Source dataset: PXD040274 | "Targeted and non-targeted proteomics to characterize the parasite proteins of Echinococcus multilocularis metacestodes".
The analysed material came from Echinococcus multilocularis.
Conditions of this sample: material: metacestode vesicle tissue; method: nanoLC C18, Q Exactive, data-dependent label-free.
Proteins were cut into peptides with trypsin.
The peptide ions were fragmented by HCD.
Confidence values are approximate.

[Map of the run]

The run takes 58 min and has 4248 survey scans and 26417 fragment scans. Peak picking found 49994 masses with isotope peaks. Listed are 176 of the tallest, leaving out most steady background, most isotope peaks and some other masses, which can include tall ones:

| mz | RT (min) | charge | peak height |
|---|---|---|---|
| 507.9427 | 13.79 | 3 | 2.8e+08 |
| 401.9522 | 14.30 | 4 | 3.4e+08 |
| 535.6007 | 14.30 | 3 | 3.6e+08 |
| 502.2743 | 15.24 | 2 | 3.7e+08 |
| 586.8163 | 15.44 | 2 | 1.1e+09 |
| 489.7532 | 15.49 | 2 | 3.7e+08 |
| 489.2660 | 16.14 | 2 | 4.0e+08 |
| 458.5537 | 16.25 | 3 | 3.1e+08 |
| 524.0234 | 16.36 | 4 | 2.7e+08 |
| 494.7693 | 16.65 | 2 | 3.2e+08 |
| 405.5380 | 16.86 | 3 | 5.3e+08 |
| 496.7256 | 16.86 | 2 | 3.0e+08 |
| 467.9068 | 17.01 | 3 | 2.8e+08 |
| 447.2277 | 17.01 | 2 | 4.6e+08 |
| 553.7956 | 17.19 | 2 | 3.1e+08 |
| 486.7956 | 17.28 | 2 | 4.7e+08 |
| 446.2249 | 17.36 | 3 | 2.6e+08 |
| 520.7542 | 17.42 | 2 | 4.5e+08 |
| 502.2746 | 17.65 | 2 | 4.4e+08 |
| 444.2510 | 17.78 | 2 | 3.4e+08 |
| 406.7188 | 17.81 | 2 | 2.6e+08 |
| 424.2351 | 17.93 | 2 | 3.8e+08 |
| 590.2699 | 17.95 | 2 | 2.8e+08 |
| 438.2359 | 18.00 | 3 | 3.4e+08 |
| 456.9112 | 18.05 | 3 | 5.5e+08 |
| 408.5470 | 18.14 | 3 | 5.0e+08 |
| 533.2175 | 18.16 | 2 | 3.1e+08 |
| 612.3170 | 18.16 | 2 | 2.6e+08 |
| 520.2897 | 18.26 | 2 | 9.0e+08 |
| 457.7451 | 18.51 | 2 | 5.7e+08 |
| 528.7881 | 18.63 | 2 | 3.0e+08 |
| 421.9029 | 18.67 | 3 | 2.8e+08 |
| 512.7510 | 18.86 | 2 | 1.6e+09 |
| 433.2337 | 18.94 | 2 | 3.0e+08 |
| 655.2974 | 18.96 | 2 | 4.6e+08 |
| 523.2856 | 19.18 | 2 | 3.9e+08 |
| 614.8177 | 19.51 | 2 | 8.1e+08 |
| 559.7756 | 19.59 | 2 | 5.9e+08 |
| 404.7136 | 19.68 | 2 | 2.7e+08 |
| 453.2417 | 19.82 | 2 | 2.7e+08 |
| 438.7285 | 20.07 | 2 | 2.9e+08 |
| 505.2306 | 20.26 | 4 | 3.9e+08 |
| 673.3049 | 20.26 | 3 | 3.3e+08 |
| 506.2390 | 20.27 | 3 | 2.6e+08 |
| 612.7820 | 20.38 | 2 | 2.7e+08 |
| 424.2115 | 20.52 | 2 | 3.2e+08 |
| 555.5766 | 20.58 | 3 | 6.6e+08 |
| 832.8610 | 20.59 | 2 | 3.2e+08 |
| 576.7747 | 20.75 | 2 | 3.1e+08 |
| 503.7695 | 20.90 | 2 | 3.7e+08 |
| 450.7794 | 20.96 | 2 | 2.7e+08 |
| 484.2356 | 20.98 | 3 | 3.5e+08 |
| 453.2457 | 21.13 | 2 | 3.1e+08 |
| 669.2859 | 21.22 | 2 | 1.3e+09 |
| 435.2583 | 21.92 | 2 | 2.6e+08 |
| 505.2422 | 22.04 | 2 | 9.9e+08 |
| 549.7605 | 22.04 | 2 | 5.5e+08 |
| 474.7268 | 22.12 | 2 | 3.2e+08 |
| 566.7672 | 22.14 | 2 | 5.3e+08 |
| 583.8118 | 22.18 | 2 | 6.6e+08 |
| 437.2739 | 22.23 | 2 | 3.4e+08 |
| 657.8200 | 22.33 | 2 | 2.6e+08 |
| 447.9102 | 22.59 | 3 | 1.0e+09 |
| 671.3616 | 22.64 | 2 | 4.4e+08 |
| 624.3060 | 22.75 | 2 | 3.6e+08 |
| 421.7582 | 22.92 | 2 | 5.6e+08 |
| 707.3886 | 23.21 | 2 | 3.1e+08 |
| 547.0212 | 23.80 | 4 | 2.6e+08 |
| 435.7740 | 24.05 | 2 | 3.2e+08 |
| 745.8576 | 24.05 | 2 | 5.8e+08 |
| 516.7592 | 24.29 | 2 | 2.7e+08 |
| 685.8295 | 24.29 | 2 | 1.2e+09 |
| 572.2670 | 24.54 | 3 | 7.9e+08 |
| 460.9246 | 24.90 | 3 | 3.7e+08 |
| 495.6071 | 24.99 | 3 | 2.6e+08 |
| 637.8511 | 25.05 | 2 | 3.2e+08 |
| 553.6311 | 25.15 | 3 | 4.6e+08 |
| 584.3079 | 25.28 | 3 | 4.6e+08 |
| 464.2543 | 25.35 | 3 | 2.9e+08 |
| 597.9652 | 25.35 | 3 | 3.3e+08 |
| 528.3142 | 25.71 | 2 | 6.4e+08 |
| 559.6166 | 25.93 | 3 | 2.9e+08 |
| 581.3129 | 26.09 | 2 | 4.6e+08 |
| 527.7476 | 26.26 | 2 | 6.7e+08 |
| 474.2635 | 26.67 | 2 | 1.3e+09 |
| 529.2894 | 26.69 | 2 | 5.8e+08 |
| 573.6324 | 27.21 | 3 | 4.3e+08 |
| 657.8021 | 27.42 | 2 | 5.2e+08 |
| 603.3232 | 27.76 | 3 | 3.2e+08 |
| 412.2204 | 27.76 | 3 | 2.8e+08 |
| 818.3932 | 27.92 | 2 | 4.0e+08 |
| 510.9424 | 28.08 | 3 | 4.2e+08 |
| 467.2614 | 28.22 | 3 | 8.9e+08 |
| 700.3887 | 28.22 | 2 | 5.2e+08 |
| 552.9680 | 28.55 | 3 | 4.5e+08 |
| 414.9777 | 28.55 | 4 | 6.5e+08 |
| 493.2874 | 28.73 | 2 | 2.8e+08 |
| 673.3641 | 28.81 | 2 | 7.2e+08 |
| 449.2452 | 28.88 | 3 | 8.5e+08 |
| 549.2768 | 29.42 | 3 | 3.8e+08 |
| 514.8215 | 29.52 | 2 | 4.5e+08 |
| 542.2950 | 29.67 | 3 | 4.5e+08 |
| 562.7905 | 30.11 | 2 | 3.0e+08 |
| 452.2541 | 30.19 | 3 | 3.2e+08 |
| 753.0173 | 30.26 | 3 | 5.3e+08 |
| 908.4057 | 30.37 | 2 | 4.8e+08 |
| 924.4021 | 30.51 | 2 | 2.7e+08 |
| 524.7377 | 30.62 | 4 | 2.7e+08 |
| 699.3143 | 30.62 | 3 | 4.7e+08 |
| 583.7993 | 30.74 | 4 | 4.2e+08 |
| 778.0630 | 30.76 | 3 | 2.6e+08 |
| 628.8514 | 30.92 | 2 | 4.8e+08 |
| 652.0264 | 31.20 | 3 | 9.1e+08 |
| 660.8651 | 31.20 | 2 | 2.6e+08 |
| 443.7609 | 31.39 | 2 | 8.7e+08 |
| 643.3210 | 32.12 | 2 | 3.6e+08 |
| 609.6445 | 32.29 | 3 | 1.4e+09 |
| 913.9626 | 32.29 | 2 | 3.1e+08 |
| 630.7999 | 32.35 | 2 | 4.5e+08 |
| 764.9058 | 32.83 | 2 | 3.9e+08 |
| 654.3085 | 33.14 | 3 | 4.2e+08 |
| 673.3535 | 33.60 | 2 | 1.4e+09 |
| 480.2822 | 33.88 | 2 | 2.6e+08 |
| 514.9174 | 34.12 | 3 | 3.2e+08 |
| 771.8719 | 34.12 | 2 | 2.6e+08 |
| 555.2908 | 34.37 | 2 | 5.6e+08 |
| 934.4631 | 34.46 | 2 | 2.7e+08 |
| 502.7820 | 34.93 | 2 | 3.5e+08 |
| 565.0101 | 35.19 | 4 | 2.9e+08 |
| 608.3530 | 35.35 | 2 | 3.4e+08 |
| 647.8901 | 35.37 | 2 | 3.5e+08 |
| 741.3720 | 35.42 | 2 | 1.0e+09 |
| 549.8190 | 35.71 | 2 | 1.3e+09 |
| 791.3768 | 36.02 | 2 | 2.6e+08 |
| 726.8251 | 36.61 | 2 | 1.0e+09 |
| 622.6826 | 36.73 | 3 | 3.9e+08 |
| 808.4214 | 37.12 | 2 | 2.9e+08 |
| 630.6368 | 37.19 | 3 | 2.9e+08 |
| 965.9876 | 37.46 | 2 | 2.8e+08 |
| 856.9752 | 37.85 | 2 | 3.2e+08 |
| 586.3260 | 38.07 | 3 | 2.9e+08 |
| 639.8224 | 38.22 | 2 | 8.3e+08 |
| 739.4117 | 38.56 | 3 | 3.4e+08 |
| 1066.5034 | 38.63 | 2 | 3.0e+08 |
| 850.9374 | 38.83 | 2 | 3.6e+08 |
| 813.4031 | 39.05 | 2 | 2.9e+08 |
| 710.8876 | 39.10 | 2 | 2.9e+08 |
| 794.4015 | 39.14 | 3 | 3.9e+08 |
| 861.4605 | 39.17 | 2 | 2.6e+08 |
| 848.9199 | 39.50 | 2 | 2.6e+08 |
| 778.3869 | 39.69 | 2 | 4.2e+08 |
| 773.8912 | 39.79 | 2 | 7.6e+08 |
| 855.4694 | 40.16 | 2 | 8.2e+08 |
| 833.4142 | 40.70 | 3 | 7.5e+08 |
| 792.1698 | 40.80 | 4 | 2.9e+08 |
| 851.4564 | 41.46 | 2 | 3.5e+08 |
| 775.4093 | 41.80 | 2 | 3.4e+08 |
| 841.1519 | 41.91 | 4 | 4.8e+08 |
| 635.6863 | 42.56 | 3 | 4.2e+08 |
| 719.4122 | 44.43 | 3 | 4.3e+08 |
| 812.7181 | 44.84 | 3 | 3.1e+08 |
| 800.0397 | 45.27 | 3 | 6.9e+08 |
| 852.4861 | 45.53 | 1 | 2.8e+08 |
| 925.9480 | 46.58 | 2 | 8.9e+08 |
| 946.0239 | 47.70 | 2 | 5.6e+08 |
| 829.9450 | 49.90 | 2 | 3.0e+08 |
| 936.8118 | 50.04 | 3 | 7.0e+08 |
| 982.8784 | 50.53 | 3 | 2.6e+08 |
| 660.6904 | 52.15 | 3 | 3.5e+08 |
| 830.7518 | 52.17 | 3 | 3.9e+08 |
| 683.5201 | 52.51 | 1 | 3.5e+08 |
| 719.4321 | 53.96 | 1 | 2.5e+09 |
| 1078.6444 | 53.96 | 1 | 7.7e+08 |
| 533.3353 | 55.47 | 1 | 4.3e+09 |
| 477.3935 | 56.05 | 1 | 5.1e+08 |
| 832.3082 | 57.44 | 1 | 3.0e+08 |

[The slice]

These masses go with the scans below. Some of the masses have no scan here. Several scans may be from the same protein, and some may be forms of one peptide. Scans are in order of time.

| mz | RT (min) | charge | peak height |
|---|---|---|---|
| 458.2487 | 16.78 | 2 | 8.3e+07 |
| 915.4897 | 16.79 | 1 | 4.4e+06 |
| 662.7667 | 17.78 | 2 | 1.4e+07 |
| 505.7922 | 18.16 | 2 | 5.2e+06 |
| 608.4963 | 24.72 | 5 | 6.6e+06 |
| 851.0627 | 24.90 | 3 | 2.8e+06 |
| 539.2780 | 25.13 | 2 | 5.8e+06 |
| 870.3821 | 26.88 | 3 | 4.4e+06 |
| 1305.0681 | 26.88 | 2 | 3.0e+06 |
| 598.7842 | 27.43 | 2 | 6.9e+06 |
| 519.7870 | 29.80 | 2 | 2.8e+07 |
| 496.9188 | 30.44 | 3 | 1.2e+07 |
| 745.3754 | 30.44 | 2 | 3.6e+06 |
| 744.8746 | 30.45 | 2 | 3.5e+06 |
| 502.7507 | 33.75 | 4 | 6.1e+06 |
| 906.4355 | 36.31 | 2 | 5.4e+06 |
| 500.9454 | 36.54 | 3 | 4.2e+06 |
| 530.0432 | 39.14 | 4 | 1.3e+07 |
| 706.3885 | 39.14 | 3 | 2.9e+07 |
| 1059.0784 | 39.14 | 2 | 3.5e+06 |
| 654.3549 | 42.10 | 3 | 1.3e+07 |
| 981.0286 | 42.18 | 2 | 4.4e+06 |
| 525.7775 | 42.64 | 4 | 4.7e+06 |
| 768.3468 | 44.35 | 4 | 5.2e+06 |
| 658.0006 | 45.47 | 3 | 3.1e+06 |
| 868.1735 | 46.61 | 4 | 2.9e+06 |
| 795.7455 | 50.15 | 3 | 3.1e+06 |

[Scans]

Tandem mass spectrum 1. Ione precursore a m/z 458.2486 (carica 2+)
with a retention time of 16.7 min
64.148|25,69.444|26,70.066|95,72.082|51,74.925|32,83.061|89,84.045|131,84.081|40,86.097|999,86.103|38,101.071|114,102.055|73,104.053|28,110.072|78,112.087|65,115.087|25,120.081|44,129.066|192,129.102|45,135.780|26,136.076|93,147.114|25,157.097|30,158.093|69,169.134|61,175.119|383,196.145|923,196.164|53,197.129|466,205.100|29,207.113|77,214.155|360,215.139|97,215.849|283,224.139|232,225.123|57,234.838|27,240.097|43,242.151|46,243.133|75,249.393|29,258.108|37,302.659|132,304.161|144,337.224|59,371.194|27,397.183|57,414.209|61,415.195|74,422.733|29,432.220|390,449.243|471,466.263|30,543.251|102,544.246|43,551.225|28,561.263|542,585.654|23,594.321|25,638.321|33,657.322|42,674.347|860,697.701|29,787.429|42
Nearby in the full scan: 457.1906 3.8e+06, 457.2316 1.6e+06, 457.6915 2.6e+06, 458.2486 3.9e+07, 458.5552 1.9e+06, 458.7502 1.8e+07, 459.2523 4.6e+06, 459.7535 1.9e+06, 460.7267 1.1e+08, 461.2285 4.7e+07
Peak assignments: 86.097 is Imm-L/I, 674.347 is y5, 561.263 is y4, 449.243 is p-H2O^2+, 432.220 is y3, 175.119 is y1, 214.155 is a2, 224.139 is b2-H2O, 304.161 is y2, 84.045 is Imm-E-H2O, 101.071 is a1, 543.251 is y4-H2O, 215.139 is int LE-CO, 243.133 is int LE, 415.195 is y3-NH3, 102.055 is Imm-E, 158.093 is y1-NH3, 112.087 is Imm-R-NH3, 414.209 is y3-H2O, 337.224 is b3-H2O, 225.123 is b2-NH3, 242.151 is b2, 240.097 is int EQ-H2O, 787.429 is y6, 657.322 is y5-NH3, 258.108 is int EQ, 466.263 is b4-H2O, 371.194 is int LEQ, 594.321 is b5-H2O
Sequences that fit: {"QILEQER": "almost certain"}
Source protein: Solute carrier family 13 (A0A0S4MJK8)

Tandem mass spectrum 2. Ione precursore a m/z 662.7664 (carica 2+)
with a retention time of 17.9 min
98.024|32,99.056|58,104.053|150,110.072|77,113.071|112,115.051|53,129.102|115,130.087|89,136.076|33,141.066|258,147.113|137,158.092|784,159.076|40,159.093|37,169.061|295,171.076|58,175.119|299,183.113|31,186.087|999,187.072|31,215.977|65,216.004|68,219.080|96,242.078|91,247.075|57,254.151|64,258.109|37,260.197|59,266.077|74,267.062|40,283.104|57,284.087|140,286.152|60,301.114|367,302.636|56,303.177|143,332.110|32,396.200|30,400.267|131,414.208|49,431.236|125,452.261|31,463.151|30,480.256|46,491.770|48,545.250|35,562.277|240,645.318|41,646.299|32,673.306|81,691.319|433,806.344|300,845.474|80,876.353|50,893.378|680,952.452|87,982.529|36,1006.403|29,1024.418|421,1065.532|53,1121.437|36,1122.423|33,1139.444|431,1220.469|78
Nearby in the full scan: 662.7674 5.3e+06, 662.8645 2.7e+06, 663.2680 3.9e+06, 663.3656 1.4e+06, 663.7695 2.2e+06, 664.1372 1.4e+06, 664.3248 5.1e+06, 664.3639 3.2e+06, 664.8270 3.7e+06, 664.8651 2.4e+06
Peak assignments: 186.087 is b2, 158.092 is a2, 893.378 is y7, 691.319 is y5, 1139.444 is y9, 1024.418 is y8, 301.114 is b3, 806.344 is y6, 175.119 is y1, 169.061 is b2-NH3, 562.277 is y4, 104.053 is Imm-M, 303.177 is y2, 284.087 is b3-NH3, 431.236 is y3, 219.080 is int MS, 673.306 is y5-H2O, 286.152 is y2-NH3, 283.104 is b3-H2O, 247.075 is int DM, 876.353 is y7-NH3, 414.208 is y3-NH3, 159.076 is int AD-CO, 1121.437 is y9-H2O, 545.250 is y4-NH3, 1122.423 is y9-NH3, 332.110 is int SDE, 187.072 is int AD, 463.151 is int MSDE, 1006.403 is y8-H2O
Sequences that fit: {"NADMSDEMQQR": "almost certain"}
Source protein: Dynein light chain (EmuJ_000941100, A0A068YHN2)

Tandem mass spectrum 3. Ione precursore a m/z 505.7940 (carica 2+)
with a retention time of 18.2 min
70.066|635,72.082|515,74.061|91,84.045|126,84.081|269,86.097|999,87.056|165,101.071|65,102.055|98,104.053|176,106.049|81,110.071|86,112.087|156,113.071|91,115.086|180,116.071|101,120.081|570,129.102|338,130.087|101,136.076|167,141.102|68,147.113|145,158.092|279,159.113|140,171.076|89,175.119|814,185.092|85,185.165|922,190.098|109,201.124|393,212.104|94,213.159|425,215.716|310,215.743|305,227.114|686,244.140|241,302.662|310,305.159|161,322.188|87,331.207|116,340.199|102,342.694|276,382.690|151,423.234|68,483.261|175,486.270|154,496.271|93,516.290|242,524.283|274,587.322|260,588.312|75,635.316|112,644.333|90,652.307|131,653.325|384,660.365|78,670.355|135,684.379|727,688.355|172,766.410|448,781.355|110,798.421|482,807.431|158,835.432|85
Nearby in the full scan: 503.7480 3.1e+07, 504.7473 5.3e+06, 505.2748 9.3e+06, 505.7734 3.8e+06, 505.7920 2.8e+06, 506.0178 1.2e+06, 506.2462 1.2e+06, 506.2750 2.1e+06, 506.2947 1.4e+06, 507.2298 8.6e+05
Peak assignments: 86.097 is Imm-L/I, 185.165 is a2, 175.119 is y1, 684.379 is y7, 70.066 is Imm-P, 72.082 is Imm-V, 798.421 is y8, 213.159 is b2, 158.092 is y1-NH3, 342.694 is y7^2+, 587.322 is y6, 516.290 is y5, 87.056 is Imm-N, 112.087 is Imm-R-NH3, 84.045 is Imm-Q-NH3, 331.207 is y3, 212.104 is int NP, 101.071 is Imm-Q
Sequences that fit: {"VINPAGQGVR": "highly likely"}
Source protein: Expressed protein (EmuJ_000796500, A0A068Y796)

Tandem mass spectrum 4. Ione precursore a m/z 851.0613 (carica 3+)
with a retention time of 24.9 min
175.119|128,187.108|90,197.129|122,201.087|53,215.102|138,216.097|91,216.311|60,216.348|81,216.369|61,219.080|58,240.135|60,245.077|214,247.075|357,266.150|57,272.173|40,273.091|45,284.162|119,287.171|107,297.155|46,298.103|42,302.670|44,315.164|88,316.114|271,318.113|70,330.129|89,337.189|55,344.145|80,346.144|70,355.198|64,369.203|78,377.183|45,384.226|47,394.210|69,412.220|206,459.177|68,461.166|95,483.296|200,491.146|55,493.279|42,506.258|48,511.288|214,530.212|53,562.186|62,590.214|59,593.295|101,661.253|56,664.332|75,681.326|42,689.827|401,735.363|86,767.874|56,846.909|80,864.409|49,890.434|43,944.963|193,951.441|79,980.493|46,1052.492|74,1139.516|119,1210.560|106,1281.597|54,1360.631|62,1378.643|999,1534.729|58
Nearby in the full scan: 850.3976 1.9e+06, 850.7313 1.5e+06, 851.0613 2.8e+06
Peak assignments: 247.075 is b2, 175.119 is y1, 1210.560 is y11, 219.080 is a2, 1281.597 is y12
Sequences that fit: {"MDTVVAEITYFASEVGSTDSC[+57.0215]IR": "about even"}
Source protein: Hydrocephalus inducing (EmuJ_001163700, A0A068XTW3), if the peptide is right

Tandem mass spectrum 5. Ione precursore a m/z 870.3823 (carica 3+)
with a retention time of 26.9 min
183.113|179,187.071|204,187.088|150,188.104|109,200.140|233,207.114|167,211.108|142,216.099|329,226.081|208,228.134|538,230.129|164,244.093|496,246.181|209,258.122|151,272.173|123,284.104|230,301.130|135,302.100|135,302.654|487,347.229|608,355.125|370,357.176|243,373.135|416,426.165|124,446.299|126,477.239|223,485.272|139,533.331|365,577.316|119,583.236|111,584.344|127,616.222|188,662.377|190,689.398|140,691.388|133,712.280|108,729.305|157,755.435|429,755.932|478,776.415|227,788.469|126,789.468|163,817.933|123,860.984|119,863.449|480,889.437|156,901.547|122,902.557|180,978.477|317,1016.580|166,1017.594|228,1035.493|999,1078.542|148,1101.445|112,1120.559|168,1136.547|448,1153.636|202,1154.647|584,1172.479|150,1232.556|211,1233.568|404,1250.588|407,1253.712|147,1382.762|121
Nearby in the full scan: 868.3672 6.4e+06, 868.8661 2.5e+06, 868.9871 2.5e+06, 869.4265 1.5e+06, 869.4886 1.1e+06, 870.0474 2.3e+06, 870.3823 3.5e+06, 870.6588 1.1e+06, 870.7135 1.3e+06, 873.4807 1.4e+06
Peak assignments: 1035.493 is y10, 347.229 is y3, 228.134 is b2, 244.093 is int NE, 863.449 is y8, 1136.547 is y11, 373.135 is int NEE, 1250.588 is y12, 1233.568 is y12-NH3, 355.125 is int NEE-H2O, 533.331 is y5, 216.099 is int NT, 978.477 is y9, 357.176 is b3, 200.140 is a2, 776.415 is y7, 246.181 is y2, 226.081 is int NE-H2O, 187.071 is int AD, 662.377 is y6, 230.129 is int AW-CO, 729.305 is b6, 258.122 is int AW, 1172.479 is b11, 211.108 is b2-NH3, 302.100 is int DGE, 301.130 is int WN, 446.299 is y4, 1101.445 is b10, 583.236 is b5-NH3, 188.104 is int NT-CO, 712.280 is b6-NH3
Sequences that fit: {"INEENEADGEAWNTGDSNESVTVK picked at isotope +1": "almost certain"}
Source protein: Solute carrier family 13 (A0A0S4MJK8)

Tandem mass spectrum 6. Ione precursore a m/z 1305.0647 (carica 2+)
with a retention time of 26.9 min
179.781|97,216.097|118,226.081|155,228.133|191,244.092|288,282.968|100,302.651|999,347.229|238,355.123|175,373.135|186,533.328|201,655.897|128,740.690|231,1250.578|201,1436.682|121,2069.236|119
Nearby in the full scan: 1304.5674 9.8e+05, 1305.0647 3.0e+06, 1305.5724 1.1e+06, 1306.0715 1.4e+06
Peak assignments: 244.092 is int ADG, 347.229 is y3, 533.328 is y5, 1250.578 is y12, 228.133 is b2, 373.135 is int NEE, 355.123 is int NEE-H2O, 1436.682 is y13
Sequences that fit: {"INEENEADGEAWNTGDSNESVTVK picked at isotope +1": "about even", "INEEN[+0.9840]EADGEAWNTGDSNESVTVK": "less likely"}
The 1 Da shift has two readings: isotope or deamidation.
Source protein: Solute carrier family 13 (A0A0S4MJK8), if the peptide is right

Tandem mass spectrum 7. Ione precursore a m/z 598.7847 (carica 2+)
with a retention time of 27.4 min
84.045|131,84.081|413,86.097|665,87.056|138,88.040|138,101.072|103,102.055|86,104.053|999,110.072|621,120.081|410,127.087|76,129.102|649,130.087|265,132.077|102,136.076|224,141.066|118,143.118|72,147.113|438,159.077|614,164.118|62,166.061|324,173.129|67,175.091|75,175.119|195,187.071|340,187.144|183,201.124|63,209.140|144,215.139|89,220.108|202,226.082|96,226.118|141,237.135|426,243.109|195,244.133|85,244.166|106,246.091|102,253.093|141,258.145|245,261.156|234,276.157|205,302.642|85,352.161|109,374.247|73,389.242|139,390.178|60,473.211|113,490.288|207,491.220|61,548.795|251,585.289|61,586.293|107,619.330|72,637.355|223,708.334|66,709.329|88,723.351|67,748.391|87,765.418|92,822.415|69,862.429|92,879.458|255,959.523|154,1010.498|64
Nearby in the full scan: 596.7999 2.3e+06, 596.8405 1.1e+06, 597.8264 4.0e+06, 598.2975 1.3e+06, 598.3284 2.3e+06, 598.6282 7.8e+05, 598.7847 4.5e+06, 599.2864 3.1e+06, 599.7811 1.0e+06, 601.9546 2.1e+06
Peak assignments: 104.053 is Imm-M, 86.097 is Imm-L/I, 129.102 is y1-H2O, 159.077 is a2, 147.113 is y1, 84.081 is Imm-K-NH3, 120.081 is Imm-F, 187.071 is b2, 130.087 is y1-NH3, 879.458 is y7, 258.145 is y2-H2O, 637.355 is y5, 490.288 is y4, 276.157 is y2, 243.109 is int NQ, 187.144 is int TI-CO, 389.242 is y3, 88.040 is a1, 87.056 is Imm-N, 84.045 is Imm-E-H2O, 101.072 is Imm-Q, 246.091 is int MN, 862.429 is y7-NH3, 765.418 is y6, 215.139 is int TI, 748.391 is y6-NH3, 102.055 is Imm-E, 1010.498 is y8, 390.178 is int NQF
Sequences that fit: {"DAMNQFTIEK": "almost certain"}
Source protein: Dynein light chain (EmuJ_000941100, A0A068YHN2)

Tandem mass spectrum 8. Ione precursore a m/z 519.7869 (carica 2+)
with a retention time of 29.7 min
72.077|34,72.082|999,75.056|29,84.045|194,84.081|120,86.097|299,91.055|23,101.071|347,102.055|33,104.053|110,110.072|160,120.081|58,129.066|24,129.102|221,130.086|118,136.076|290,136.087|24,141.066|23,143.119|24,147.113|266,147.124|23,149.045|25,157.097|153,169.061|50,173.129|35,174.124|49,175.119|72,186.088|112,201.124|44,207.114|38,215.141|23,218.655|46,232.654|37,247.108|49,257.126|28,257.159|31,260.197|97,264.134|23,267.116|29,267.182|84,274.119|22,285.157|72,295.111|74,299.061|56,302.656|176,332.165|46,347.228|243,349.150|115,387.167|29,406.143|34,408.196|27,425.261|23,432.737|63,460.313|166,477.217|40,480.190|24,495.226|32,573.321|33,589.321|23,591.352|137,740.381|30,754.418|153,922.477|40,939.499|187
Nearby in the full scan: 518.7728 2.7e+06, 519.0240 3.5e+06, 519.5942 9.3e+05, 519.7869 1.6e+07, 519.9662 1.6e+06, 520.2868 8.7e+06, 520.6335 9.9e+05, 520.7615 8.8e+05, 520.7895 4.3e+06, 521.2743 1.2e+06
Peak assignments: 72.082 is Imm-V, 101.071 is Imm-Q, 86.097 is Imm-L/I, 136.076 is Imm-Y, 147.113 is y1, 347.228 is y3, 129.102 is a2, 84.045 is Imm-Q-NH3, 939.499 is y8, 460.313 is y4, 157.097 is b2, 754.418 is y6, 591.352 is y5, 84.081 is Imm-K-NH3, 130.086 is y1-NH3, 349.150 is int GQY, 186.088 is int GQ, 104.053 is Imm-M, 260.197 is y2, 295.111 is int YM, 285.157 is b3, 432.737 is y7-H2O^2+, 332.165 is int MLS, 201.124 is int LS, 922.477 is y8-NH3, 173.129 is int LS-CO, 495.226 is int YMLS, 257.159 is a3, 267.116 is int YM-CO, 408.196 is int YML, 480.190 is int GQYM
Sequences that fit: {"VGQYMLSLK": "almost certain"}
Source protein: Solute carrier family 13 (A0A0S4MJK8)

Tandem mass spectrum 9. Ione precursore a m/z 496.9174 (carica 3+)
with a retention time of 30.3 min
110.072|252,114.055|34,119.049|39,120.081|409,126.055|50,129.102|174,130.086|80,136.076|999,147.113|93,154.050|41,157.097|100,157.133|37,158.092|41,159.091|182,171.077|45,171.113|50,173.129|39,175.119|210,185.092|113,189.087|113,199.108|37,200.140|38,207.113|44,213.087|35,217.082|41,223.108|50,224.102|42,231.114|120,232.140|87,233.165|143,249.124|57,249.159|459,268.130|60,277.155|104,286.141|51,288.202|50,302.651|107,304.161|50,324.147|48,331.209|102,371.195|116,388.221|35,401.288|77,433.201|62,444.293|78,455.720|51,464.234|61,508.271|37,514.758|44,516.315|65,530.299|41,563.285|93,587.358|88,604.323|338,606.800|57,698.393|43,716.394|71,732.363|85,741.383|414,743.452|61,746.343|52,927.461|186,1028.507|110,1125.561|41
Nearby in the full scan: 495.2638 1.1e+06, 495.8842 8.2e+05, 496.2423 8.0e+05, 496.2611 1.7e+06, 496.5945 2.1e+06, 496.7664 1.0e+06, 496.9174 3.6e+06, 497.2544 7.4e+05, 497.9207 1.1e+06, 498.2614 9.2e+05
Peak assignments: 136.076 is Imm-Y, 249.159 is a2, 741.383 is y6, 604.323 is y5, 110.072 is Imm-H, 175.119 is y1, 927.461 is y7, 159.091 is Imm-W, 129.102 is int VG-CO, 371.195 is y6^2+, 185.092 is int SP, 1028.507 is y8, 277.155 is b2, 331.209 is y3, 157.097 is int VG, 563.285 is y9^2+, 232.140 is y2, 444.293 is y4, 464.234 is y7^2+, 268.130 is int SPT-H2O, 606.800 is y10^2+, 286.141 is int SPT, 455.720 is y7-NH3^2+, 171.113 is int PT-CO, 324.147 is int WH, 514.758 is y8^2+, 158.092 is y1-NH3, 1125.561 is y9, 199.108 is int PT
Sequences that fit: {"LYSPTWHC[+57.0215]IVGR": "almost certain"}
Source protein: Dynein light chain (EmuJ_000941100, A0A068YHN2)

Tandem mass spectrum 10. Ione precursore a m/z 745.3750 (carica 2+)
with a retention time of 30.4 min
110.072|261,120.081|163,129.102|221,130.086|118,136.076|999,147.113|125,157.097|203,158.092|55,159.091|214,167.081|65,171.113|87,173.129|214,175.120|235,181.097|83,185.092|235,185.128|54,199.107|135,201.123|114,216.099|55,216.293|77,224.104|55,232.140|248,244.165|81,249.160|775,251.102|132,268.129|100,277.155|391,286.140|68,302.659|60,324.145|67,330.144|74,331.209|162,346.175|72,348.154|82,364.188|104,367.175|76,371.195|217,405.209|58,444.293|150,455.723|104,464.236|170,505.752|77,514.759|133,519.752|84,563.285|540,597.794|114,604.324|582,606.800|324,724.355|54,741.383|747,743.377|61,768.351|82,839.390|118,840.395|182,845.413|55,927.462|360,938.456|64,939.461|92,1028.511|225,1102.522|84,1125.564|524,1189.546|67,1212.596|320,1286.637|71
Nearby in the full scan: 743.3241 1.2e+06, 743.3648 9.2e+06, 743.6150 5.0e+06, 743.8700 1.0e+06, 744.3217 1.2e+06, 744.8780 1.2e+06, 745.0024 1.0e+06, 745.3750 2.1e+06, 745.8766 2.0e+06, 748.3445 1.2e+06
Peak assignments: 136.076 is Imm-Y, 249.160 is a2, 741.383 is y6, 604.324 is y5, 563.285 is y9^2+, 1125.564 is y9, 277.155 is b2, 927.462 is y7, 606.800 is y10^2+, 1212.596 is y10, 110.072 is Imm-H, 232.140 is y2, 175.120 is y1, 185.092 is int SP, 1028.511 is y8, 129.102 is int VG-CO, 371.195 is y6^2+, 159.091 is Imm-W, 157.097 is int VG, 464.236 is y7^2+, 331.209 is y3, 444.293 is y4, 199.107 is int PT, 514.759 is y8^2+, 251.102 is int YS, 597.794 is y10-H2O^2+, 455.723 is y7-NH3^2+, 364.188 is b3, 268.129 is int SPT-H2O, 171.113 is int PT-CO, 181.097 is int PT-H2O, 348.154 is int YSP, 505.752 is y8-H2O^2+, 330.144 is int YSP-H2O, 346.175 is b3-H2O, 286.140 is int SPT, 324.145 is int WH, 167.081 is int SP-H2O, 158.092 is y1-NH3, 724.355 is y6-NH3
Sequences that fit: {"LYSPTWHC[+57.0215]IVGR picked at isotope +1": "almost certain"}
Source protein: Dynein light chain (EmuJ_000941100, A0A068YHN2)

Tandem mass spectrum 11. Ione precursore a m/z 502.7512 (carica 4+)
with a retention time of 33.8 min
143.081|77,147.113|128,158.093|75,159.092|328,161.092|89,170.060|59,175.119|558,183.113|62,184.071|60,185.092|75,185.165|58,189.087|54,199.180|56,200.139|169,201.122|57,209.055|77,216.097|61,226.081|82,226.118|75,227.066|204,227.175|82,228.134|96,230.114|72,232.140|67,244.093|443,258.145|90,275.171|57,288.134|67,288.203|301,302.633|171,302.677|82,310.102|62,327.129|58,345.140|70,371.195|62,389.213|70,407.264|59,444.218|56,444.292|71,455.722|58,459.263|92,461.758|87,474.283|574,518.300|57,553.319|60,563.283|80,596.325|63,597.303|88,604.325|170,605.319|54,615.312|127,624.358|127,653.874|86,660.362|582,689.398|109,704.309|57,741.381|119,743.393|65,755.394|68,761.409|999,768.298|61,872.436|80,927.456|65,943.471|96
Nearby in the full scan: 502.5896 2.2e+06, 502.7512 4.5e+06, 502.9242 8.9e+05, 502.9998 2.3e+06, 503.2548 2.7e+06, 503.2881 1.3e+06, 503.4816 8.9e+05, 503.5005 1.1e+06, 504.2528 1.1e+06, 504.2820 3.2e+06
Compared with scan 9, the neutral mass is about 519.25 Da heavier. Recurring here: scan 9's y1, y2, y4, y5, y6, y6^2+, y7 and y9^2+.
Peak assignments: 175.119 is y1, 159.092 is Imm-W, 604.325 is y5, 615.312 is b5-H2O, 741.381 is y6, 563.283 is y9^2+, 158.093 is y1-NH3, 444.292 is y4, 232.140 is y2, 927.456 is y7, 371.195 is y6^2+, 455.722 is y7-NH3^2+
Sequences that fit: {"EFDKLYSPTWHC[+57.0215]IVGR": "highly likely"}
Source protein: Dynein light chain (EmuJ_000941100, A0A068YHN2)

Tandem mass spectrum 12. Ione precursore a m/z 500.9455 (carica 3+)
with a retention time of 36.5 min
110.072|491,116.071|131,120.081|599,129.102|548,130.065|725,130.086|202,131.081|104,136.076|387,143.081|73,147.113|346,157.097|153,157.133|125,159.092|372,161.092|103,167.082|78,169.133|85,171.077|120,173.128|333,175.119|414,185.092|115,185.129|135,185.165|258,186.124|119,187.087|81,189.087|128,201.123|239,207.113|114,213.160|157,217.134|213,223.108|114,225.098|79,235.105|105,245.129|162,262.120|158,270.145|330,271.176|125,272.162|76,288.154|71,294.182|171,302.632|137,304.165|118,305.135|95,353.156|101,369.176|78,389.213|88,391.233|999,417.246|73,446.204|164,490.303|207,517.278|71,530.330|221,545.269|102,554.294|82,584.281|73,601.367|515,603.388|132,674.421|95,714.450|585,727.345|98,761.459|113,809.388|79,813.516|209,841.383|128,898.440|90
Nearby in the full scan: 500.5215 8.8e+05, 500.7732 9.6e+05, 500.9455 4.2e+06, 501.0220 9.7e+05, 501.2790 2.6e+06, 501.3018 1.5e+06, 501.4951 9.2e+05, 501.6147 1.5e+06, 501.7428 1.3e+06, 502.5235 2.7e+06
Peak assignments: 391.233 is y3, 120.081 is Imm-F, 129.102 is y1-H2O, 159.092 is Imm-W, 147.113 is y1, 490.303 is y4, 130.086 is y1-NH3, 294.182 is y2, 603.388 is y5, 761.459 is y7, 674.421 is y6, 898.440 is b9, 554.294 is b6, 809.388 is b8-H2O, 369.176 is int PGVD, 272.162 is int SAI
Sequences that fit: {"KPGVDGWSAIVPFK": "almost certain"}
Source protein: Solute carrier family 13 (A0A0S4MJK8)

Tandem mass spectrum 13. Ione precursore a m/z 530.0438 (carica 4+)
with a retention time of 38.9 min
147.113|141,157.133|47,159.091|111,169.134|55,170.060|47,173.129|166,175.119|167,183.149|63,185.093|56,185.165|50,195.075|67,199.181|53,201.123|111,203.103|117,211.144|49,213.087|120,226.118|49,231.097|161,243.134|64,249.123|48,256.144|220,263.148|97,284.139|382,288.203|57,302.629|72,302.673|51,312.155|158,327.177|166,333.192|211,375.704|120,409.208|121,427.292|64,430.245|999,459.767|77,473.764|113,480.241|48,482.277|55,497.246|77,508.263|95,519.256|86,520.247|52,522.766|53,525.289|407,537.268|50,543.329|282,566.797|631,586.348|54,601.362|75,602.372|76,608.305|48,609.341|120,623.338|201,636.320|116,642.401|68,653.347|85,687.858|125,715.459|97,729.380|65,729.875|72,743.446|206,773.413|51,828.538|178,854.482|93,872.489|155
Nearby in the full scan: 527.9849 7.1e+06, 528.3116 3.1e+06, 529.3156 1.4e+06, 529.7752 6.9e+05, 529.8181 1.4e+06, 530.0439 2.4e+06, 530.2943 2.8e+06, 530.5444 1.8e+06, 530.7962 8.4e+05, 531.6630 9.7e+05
Peak assignments: 430.245 is y3, 566.797 is b10^2+, 525.289 is b4, 284.139 is int PW, 543.329 is y4, 256.144 is int PW-CO, 333.192 is y2, 743.446 is y6, 623.338 is b11^2+, 327.177 is b5^2+, 173.129 is int TV-CO, 231.097 is int ET, 312.155 is int PVD, 872.489 is y7, 147.113 is y1, 687.858 is b12^2+, 409.208 is int PPVD, 375.704 is b6^2+, 213.087 is int PD, 203.103 is int ET-CO, 636.320 is b5-NH3, 473.764 is b8^2+, 159.091 is Imm-W, 201.123 is int TV, 263.148 is b4^2+, 508.263 is b4-NH3, 854.482 is y7-H2O, 653.347 is b5, 497.246 is int RPDQ, 729.875 is b13-NH3^2+, 642.401 is y5, 729.380 is b13-H2O^2+, 243.134 is int LE, 183.149 is int LP-CO, 185.093 is int PD-CO, 522.766 is b9-NH3^2+, 211.144 is int LP, 226.118 is int QP
Sequences that fit: {"RRPDQPPVDALETVLPWK": "almost certain"}
Source protein: Solute carrier family 13 (A0A0S4MJK8)

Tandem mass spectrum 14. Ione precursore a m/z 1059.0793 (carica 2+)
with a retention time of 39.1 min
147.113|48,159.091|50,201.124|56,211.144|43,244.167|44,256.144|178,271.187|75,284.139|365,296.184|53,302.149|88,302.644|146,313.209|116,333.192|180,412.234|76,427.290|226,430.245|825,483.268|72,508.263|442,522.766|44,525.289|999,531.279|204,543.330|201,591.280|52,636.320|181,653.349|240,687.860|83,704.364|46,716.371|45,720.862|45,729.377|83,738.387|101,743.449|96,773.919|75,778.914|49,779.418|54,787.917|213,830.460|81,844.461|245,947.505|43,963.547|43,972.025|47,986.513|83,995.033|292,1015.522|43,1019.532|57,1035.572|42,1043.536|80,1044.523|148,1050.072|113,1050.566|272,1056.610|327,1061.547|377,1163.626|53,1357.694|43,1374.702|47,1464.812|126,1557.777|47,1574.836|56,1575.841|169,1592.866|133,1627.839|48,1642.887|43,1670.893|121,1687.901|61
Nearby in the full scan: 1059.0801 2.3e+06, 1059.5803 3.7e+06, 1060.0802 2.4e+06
The same neutral mass as scan 13, in a different charge state and at about the same time. Recurring here: that scan's b4, b5, b12^2+, y1, y2, y3, y4 and y6.
Peak assignments: 525.289 is b4, 430.245 is y3, 508.263 is b4-NH3, 1061.547 is b9, 284.139 is int PW, 1056.610 is y9, 1050.566 is p-NH3^2+, 844.461 is b15^2+, 653.349 is b5, 787.917 is b14^2+, 531.279 is b9^2+, 543.330 is y4, 636.320 is b5-NH3, 333.192 is y2, 256.144 is int PW-CO, 1575.841 is y14-NH3, 1044.523 is b9-NH3, 1592.866 is y14, 1464.812 is y13, 1670.893 is b15-NH3, 313.209 is b2, 1050.072 is p-H2O^2+, 738.387 is b13^2+, 743.449 is y6, 687.860 is b12^2+, 729.377 is b13-H2O^2+, 1043.536 is b9-H2O, 412.234 is y3-H2O, 1687.901 is b15, 201.124 is int TV, 1574.836 is b14, 779.418 is b14-H2O^2+ M+1, 296.184 is b2-NH3, 159.091 is Imm-W, 778.914 is b14-H2O^2+, 147.113 is y1, 1374.702 is b12, 972.025 is y17-H2O^2+, 522.766 is b9-NH3^2+, 1357.694 is b12-NH3, 211.144 is int LP
Sequences that fit: {"RRPDQPPVDALETVLPWK": "almost certain"}
Source protein: Solute carrier family 13 (A0A0S4MJK8)

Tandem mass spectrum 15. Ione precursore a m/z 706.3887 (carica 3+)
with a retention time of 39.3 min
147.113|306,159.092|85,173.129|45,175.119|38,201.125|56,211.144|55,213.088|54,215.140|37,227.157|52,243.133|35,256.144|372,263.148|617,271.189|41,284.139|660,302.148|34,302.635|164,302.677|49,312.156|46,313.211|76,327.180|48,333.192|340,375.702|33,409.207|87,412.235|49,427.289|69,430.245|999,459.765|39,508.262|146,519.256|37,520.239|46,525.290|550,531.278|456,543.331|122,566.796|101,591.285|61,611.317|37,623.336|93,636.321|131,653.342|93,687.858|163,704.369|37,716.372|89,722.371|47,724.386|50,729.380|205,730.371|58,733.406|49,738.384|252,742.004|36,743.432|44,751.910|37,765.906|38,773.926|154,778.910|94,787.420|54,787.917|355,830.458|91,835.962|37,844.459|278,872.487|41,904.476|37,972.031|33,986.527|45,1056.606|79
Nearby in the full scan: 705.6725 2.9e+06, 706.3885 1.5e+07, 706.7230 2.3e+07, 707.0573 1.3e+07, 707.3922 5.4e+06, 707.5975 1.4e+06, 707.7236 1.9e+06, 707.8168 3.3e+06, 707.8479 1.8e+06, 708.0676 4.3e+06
The same neutral mass as scan 14, in a different charge state and at about the same time. Recurring here: that scan's b13^2+, b14^2+, b15^2+, y1, y2, y3, y4 and y9.
Peak assignments: 430.245 is y3, 284.139 is int PW, 263.148 is b4^2+, 525.290 is b4, 531.278 is b9^2+, 256.144 is int PW-CO, 787.917 is b14^2+, 333.192 is y2, 147.113 is y1, 844.459 is b15^2+, 738.384 is b13^2+, 729.380 is b13-H2O^2+, 687.858 is b12^2+, 508.262 is b4-NH3, 636.321 is b5-NH3, 543.331 is y4, 566.796 is b10^2+, 778.910 is b14-H2O^2+, 653.342 is b5, 623.336 is b11^2+, 409.207 is int PPVD, 159.092 is Imm-W, 1056.606 is y9, 313.211 is b2, 201.125 is int TV, 211.144 is int LP, 213.088 is int PD, 724.386 is y13-NH3^2+, 412.235 is y3-H2O, 327.180 is b5^2+, 312.156 is int PVD, 173.129 is int TV-CO, 872.487 is y7, 215.140 is int LE-CO, 243.133 is int LE, 375.702 is b6^2+, 972.031 is y17-H2O^2+
Sequences that fit: {"RRPDQPPVDALETVLPWK": "almost certain"}
Source protein: Solute carrier family 13 (A0A0S4MJK8)

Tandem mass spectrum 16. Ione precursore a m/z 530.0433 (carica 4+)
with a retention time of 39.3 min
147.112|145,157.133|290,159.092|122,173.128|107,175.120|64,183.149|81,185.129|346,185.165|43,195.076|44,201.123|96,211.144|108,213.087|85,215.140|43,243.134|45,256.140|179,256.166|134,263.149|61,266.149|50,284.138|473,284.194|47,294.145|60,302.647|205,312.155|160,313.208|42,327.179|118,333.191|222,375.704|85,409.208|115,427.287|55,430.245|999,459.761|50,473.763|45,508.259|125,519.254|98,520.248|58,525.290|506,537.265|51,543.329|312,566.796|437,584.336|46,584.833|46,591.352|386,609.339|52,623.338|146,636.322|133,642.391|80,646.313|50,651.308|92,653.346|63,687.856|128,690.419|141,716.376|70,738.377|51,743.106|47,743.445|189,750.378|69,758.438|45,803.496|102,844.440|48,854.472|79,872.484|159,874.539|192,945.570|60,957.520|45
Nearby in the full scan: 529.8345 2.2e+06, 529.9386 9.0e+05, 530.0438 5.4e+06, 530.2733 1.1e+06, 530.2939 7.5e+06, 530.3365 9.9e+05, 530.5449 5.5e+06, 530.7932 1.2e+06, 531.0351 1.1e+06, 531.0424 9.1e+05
The same neutral mass as scan 14, at another charge and at about the same time. Shared peaks include scan 14's b5, b12^2+, b13^2+, y1, y2, y3, y4 and y6.
Peak assignments: 430.245 is y3, 525.290 is b4, 284.138 is int PW, 566.796 is b10^2+, 185.129 is int AL, 543.329 is y4, 157.133 is int AL-CO, 333.191 is y2, 743.445 is y6, 312.155 is int PVD, 872.484 is y7, 623.338 is b11^2+, 147.112 is y1, 636.322 is b5-NH3, 687.856 is b12^2+, 508.259 is b4-NH3, 159.092 is Imm-W, 327.179 is b5^2+, 409.208 is int PPVD, 211.144 is int LP, 173.128 is int TV-CO, 201.123 is int TV, 213.087 is int PD, 375.704 is b6^2+, 183.149 is int LP-CO, 642.391 is y5, 854.472 is y7-H2O, 653.346 is b5, 263.149 is b4^2+, 738.377 is b13^2+, 243.134 is int LE, 473.763 is b8^2+, 215.140 is int LE-CO, 313.208 is b2
Sequences that fit: {"RRPDQPPVDALETVLPWK": "almost certain"}
Source protein: Solute carrier family 13 (A0A0S4MJK8)

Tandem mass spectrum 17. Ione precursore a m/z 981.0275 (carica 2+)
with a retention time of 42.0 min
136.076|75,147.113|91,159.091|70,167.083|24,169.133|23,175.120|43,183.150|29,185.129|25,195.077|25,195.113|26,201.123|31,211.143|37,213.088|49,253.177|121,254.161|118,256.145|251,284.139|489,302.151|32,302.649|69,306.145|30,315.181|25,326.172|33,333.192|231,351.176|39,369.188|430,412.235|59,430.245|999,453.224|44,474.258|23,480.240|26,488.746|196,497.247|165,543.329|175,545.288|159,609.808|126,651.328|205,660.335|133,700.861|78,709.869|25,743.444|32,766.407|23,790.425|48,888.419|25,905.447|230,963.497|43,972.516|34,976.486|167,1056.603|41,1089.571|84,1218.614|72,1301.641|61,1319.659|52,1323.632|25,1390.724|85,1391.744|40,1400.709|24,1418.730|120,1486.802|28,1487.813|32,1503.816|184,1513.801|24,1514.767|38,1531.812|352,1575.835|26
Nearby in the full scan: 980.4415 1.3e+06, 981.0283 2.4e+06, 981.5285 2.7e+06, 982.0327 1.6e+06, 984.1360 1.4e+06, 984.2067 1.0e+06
Compared with scan 14, this peptide measures about 156.10 Da lighter. The peaks in common include scan 14's y1, y2, y3, y4, y6 and y9. Moved by the same mass, divided by the ion's charge: that scan's b4 to 369.188 (b3 here), b5 to 497.247 (b4 here), b9 to 905.447 (b8 here), b9^2+ to 453.224 (b8^2+ here), b12 to 1218.614 (b11 here).
Peak assignments: 430.245 is y3, 284.139 is int PW, 369.188 is b3, 1531.812 is b14, 256.145 is int PW-CO, 333.192 is y2, 905.447 is b8, 651.328 is b12-H2O^2+, 488.746 is b9^2+, 1503.816 is a14, 543.329 is y4, 976.486 is b9, 497.247 is b4, 545.288 is b10^2+, 660.335 is b12^2+, 609.808 is b11^2+, 1418.730 is b13, 254.161 is b2, 147.113 is y1, 1390.724 is a13, 1089.571 is b10, 700.861 is b13-H2O^2+, 1218.614 is b11, 159.091 is Imm-W, 1301.641 is b12-H2O, 412.235 is y3-H2O, 1319.659 is b12, 213.088 is int PD, 790.425 is b7, 453.224 is b8^2+, 1056.603 is y9, 351.176 is b3-H2O, 211.143 is int LP, 972.516 is p-NH3^2+, 743.444 is y6, 201.123 is int TV, 183.150 is int LP-CO, 195.113 is int PP, 1575.835 is y14-NH3, 185.129 is int AL, 709.869 is b13^2+, 315.181 is y2-H2O, 888.419 is b8-NH3, 1513.801 is b14-H2O, 1400.709 is b13-H2O, 766.407 is b14^2+
Sequences that fit: {"RPDQPPVDALETVLPWK": "almost certain"}
Source protein: Solute carrier family 13 (A0A0S4MJK8)

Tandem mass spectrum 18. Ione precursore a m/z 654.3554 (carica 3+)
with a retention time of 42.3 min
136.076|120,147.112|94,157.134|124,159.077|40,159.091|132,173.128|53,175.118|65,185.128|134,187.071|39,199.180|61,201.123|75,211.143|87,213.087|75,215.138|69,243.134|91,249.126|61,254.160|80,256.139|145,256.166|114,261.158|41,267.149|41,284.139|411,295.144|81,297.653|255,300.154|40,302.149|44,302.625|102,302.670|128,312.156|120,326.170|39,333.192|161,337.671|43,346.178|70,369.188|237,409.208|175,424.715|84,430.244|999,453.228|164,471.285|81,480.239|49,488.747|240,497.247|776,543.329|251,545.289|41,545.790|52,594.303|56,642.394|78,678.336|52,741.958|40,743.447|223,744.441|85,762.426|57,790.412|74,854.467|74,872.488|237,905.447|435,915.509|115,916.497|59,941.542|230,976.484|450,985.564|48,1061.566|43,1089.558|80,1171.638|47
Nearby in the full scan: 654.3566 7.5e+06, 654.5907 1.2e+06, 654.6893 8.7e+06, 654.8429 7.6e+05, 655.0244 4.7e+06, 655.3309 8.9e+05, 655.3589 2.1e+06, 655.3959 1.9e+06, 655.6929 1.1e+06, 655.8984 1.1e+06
The same neutral mass as scan 17, at another charge and at about the same time. The peaks in common include scan 17's b9^2+, b10, b10^2+, y1, y2, y3, y4 and y6.
Peak assignments: 430.244 is y3, 497.247 is b4, 976.484 is b9, 905.447 is b8, 284.139 is int PW, 297.653 is b5^2+, 543.329 is y4, 488.747 is b9^2+, 369.188 is b3, 872.488 is y7, 743.447 is y6, 409.208 is int PPVD, 453.228 is b8^2+, 333.192 is y2, 185.128 is int AL, 159.091 is Imm-W, 157.134 is int AL-CO, 312.156 is int PVD, 147.112 is y1, 243.134 is int LE, 211.143 is int LP, 254.160 is b2, 1089.558 is b10, 642.394 is y5, 201.123 is int TV, 213.087 is int PD, 790.412 is b7, 346.178 is b6^2+, 215.138 is int LE-CO, 249.126 is b4^2+, 762.426 is a7, 594.303 is b5, 173.128 is int TV-CO, 545.790 is b10^2+ M+1, 480.239 is b9-NH3^2+, 985.564 is y8, 1171.638 is y10, 337.671 is b6-NH3^2+, 1061.566 is a10, 545.289 is b10^2+, 159.077 is int DA-CO, 300.154 is int DAL, 187.071 is int DA
Sequences that fit: {"RPDQPPVDALETVLPWK": "almost certain"}
Source protein: Solute carrier family 13 (A0A0S4MJK8)

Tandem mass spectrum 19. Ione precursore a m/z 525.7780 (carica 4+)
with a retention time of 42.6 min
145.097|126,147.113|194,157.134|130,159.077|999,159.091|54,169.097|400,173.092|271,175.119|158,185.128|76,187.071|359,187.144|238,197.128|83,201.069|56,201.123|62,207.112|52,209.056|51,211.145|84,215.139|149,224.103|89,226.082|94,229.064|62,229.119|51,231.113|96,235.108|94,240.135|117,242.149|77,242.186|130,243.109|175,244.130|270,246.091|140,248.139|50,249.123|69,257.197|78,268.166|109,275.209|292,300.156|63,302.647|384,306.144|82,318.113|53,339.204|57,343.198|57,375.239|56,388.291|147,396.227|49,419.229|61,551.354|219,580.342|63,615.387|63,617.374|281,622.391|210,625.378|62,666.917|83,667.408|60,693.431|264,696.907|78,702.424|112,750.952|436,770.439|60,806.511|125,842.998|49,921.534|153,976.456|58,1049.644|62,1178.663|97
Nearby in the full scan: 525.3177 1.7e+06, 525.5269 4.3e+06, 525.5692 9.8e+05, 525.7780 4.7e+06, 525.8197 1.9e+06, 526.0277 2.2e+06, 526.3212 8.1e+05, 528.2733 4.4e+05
Peak assignments: 159.077 is a2, 187.071 is b2, 275.209 is y2, 693.431 is y6, 551.354 is y4, 622.391 is y5, 147.113 is y1, 921.534 is y8, 388.291 is y3, 806.511 is y7, 1178.663 is y10, 306.144 is int AAY, 696.907 is y12^2+, 257.197 is y2-H2O, 300.156 is int DIA, 1049.644 is y9, 419.229 is int IAAY, 770.439 is y13^2+, 318.113 is b3
Sequences that fit: {"DAMNQFTIEKDIAAYLKK picked at isotope +1": "almost certain"}
Source protein: Dynein light chain (EmuJ_000941100, A0A068YHN2)

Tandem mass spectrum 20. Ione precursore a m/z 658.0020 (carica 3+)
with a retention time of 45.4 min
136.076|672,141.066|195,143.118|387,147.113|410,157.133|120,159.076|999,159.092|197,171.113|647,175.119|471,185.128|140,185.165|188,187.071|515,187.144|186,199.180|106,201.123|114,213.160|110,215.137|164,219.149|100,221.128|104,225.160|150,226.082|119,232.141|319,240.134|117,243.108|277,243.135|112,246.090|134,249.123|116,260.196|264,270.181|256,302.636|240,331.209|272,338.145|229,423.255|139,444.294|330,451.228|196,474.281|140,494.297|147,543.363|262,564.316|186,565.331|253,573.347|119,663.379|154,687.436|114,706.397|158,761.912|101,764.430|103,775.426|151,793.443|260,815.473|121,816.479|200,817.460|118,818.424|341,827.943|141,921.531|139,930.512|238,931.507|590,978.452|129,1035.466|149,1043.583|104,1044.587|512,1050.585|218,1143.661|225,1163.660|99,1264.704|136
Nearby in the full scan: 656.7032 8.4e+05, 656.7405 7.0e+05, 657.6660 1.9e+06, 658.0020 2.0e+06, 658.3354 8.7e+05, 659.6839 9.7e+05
Peak assignments: 159.076 is a2, 136.076 is Imm-Y, 187.071 is b2, 147.113 is y1, 818.424 is y14-H2O^2+, 260.196 is y2, 793.443 is y7, 565.331 is y5, 1050.585 is y9, 706.397 is y12^2+, 775.426 is y7-H2O, 494.297 is y4, 921.531 is y8, 423.255 is y3, 1264.704 is y11, 761.912 is y13-NH3^2+, 1163.660 is y10
Sequences that fit: {"DAMNQFTIEKDIAAYLK picked at isotope +1": "highly likely"}
Source protein: Dynein light chain (EmuJ_000941100, A0A068YHN2)

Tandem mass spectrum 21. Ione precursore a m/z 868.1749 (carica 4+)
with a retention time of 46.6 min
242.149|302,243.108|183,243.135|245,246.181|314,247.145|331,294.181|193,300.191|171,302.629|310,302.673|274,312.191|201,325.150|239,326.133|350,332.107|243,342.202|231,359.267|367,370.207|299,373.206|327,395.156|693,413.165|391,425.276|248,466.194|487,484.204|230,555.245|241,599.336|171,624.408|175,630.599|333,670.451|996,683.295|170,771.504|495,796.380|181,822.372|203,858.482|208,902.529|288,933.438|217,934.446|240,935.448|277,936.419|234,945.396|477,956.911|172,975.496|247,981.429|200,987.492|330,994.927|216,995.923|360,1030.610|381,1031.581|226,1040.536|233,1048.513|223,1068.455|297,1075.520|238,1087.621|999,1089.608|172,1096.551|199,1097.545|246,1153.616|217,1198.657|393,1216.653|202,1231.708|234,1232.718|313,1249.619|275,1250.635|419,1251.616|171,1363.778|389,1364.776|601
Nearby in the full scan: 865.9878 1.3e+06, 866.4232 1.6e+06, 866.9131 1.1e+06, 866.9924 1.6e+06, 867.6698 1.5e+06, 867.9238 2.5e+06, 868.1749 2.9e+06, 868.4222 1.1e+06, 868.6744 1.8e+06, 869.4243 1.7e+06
Peak assignments: no ion series assigned
Sequences that fit: unidentified

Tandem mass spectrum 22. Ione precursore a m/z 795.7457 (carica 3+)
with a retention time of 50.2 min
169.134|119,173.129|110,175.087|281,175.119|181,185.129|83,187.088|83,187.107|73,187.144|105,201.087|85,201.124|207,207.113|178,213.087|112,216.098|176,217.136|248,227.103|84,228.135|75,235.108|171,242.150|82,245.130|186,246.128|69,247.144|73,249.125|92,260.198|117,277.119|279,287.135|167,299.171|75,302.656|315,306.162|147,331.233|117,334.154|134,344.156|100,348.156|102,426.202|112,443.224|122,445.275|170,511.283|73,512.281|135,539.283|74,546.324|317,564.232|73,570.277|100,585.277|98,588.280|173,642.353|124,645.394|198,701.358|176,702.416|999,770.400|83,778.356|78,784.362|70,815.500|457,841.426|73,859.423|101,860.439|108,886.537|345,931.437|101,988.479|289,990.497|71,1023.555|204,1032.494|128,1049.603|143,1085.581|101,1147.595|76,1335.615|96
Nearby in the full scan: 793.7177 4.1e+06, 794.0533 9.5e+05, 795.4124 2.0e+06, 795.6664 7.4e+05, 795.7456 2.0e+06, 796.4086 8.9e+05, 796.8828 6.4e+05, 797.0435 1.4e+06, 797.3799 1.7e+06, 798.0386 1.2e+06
Peak assignments: no ion series assigned
Sequences that fit: no reliable match

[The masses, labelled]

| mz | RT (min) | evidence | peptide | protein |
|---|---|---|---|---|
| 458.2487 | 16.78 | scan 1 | QILEQER | Solute carrier family 13 (A0A0S4MJK8) |
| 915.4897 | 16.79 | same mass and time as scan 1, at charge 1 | QILEQER | Solute carrier family 13 (A0A0S4MJK8) |
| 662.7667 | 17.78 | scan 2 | NADMSDEMQQR | Dynein light chain (A0A068YHN2) |
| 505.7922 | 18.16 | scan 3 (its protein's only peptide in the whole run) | VINPAGQGVR | Expressed protein (A0A068Y796) (rests on one peptide) |
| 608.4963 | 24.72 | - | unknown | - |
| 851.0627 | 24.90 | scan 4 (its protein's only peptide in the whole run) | MDTVVAEITYFASEVGSTDSC[+57.0215]IR (only a guess) | Hydrocephalus inducing (A0A068XTW3), if the peptide is right (rests on one peptide) |
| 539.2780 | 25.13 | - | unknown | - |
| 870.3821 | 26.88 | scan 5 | INEENEADGEAWNTGDSNESVTVK picked at isotope +1 | Solute carrier family 13 (A0A0S4MJK8) |
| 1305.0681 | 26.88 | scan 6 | INEENEADGEAWNTGDSNESVTVK picked at isotope +1 (only a guess) | Solute carrier family 13 (A0A0S4MJK8), if the peptide is right |
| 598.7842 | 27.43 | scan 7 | DAMNQFTIEK | Dynein light chain (A0A068YHN2) |
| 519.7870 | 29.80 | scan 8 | VGQYMLSLK | Solute carrier family 13 (A0A0S4MJK8) |
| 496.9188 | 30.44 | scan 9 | LYSPTWHC[+57.0215]IVGR | Dynein light chain (A0A068YHN2) |
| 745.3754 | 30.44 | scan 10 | LYSPTWHC[+57.0215]IVGR picked at isotope +1 | Dynein light chain (A0A068YHN2) |
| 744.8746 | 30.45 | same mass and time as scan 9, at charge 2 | LYSPTWHC[+57.0215]IVGR | Dynein light chain (A0A068YHN2) |
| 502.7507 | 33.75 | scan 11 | EFDKLYSPTWHC[+57.0215]IVGR | Dynein light chain (A0A068YHN2) |
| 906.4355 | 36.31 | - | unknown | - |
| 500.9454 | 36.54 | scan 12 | KPGVDGWSAIVPFK | Solute carrier family 13 (A0A0S4MJK8) |
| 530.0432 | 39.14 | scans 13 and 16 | RRPDQPPVDALETVLPWK | Solute carrier family 13 (A0A0S4MJK8) |
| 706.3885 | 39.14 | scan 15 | RRPDQPPVDALETVLPWK | Solute carrier family 13 (A0A0S4MJK8) |
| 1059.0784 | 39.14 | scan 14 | RRPDQPPVDALETVLPWK | Solute carrier family 13 (A0A0S4MJK8) |
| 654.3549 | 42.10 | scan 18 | RPDQPPVDALETVLPWK | Solute carrier family 13 (A0A0S4MJK8) |
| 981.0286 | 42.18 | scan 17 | RPDQPPVDALETVLPWK | Solute carrier family 13 (A0A0S4MJK8) |
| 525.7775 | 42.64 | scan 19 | DAMNQFTIEKDIAAYLKK picked at isotope +1 | Dynein light chain (A0A068YHN2) |
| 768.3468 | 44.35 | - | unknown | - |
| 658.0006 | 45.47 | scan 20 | DAMNQFTIEKDIAAYLK picked at isotope +1 | Dynein light chain (A0A068YHN2) |
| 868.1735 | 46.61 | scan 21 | unknown | - |
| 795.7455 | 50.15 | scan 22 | unknown | - |

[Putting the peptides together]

- Scans 1, 5, 8, 12, 13, 14, 15, 16, 17 and 18: 6 peptides of Solute carrier family 13 (A0A0S4MJK8). These scans cover residues 176-199, 305-311, 339-352, 388-405 and 438-446 of its 610 residues. Scan 6 may belong here too.
- Scans 2, 7, 9, 10, 11, 19 and 20: 6 peptides of Dynein light chain (EmuJ_000941100, A0A068YHN2). These scans cover residues 13-23 and 30-63 of its 92 residues.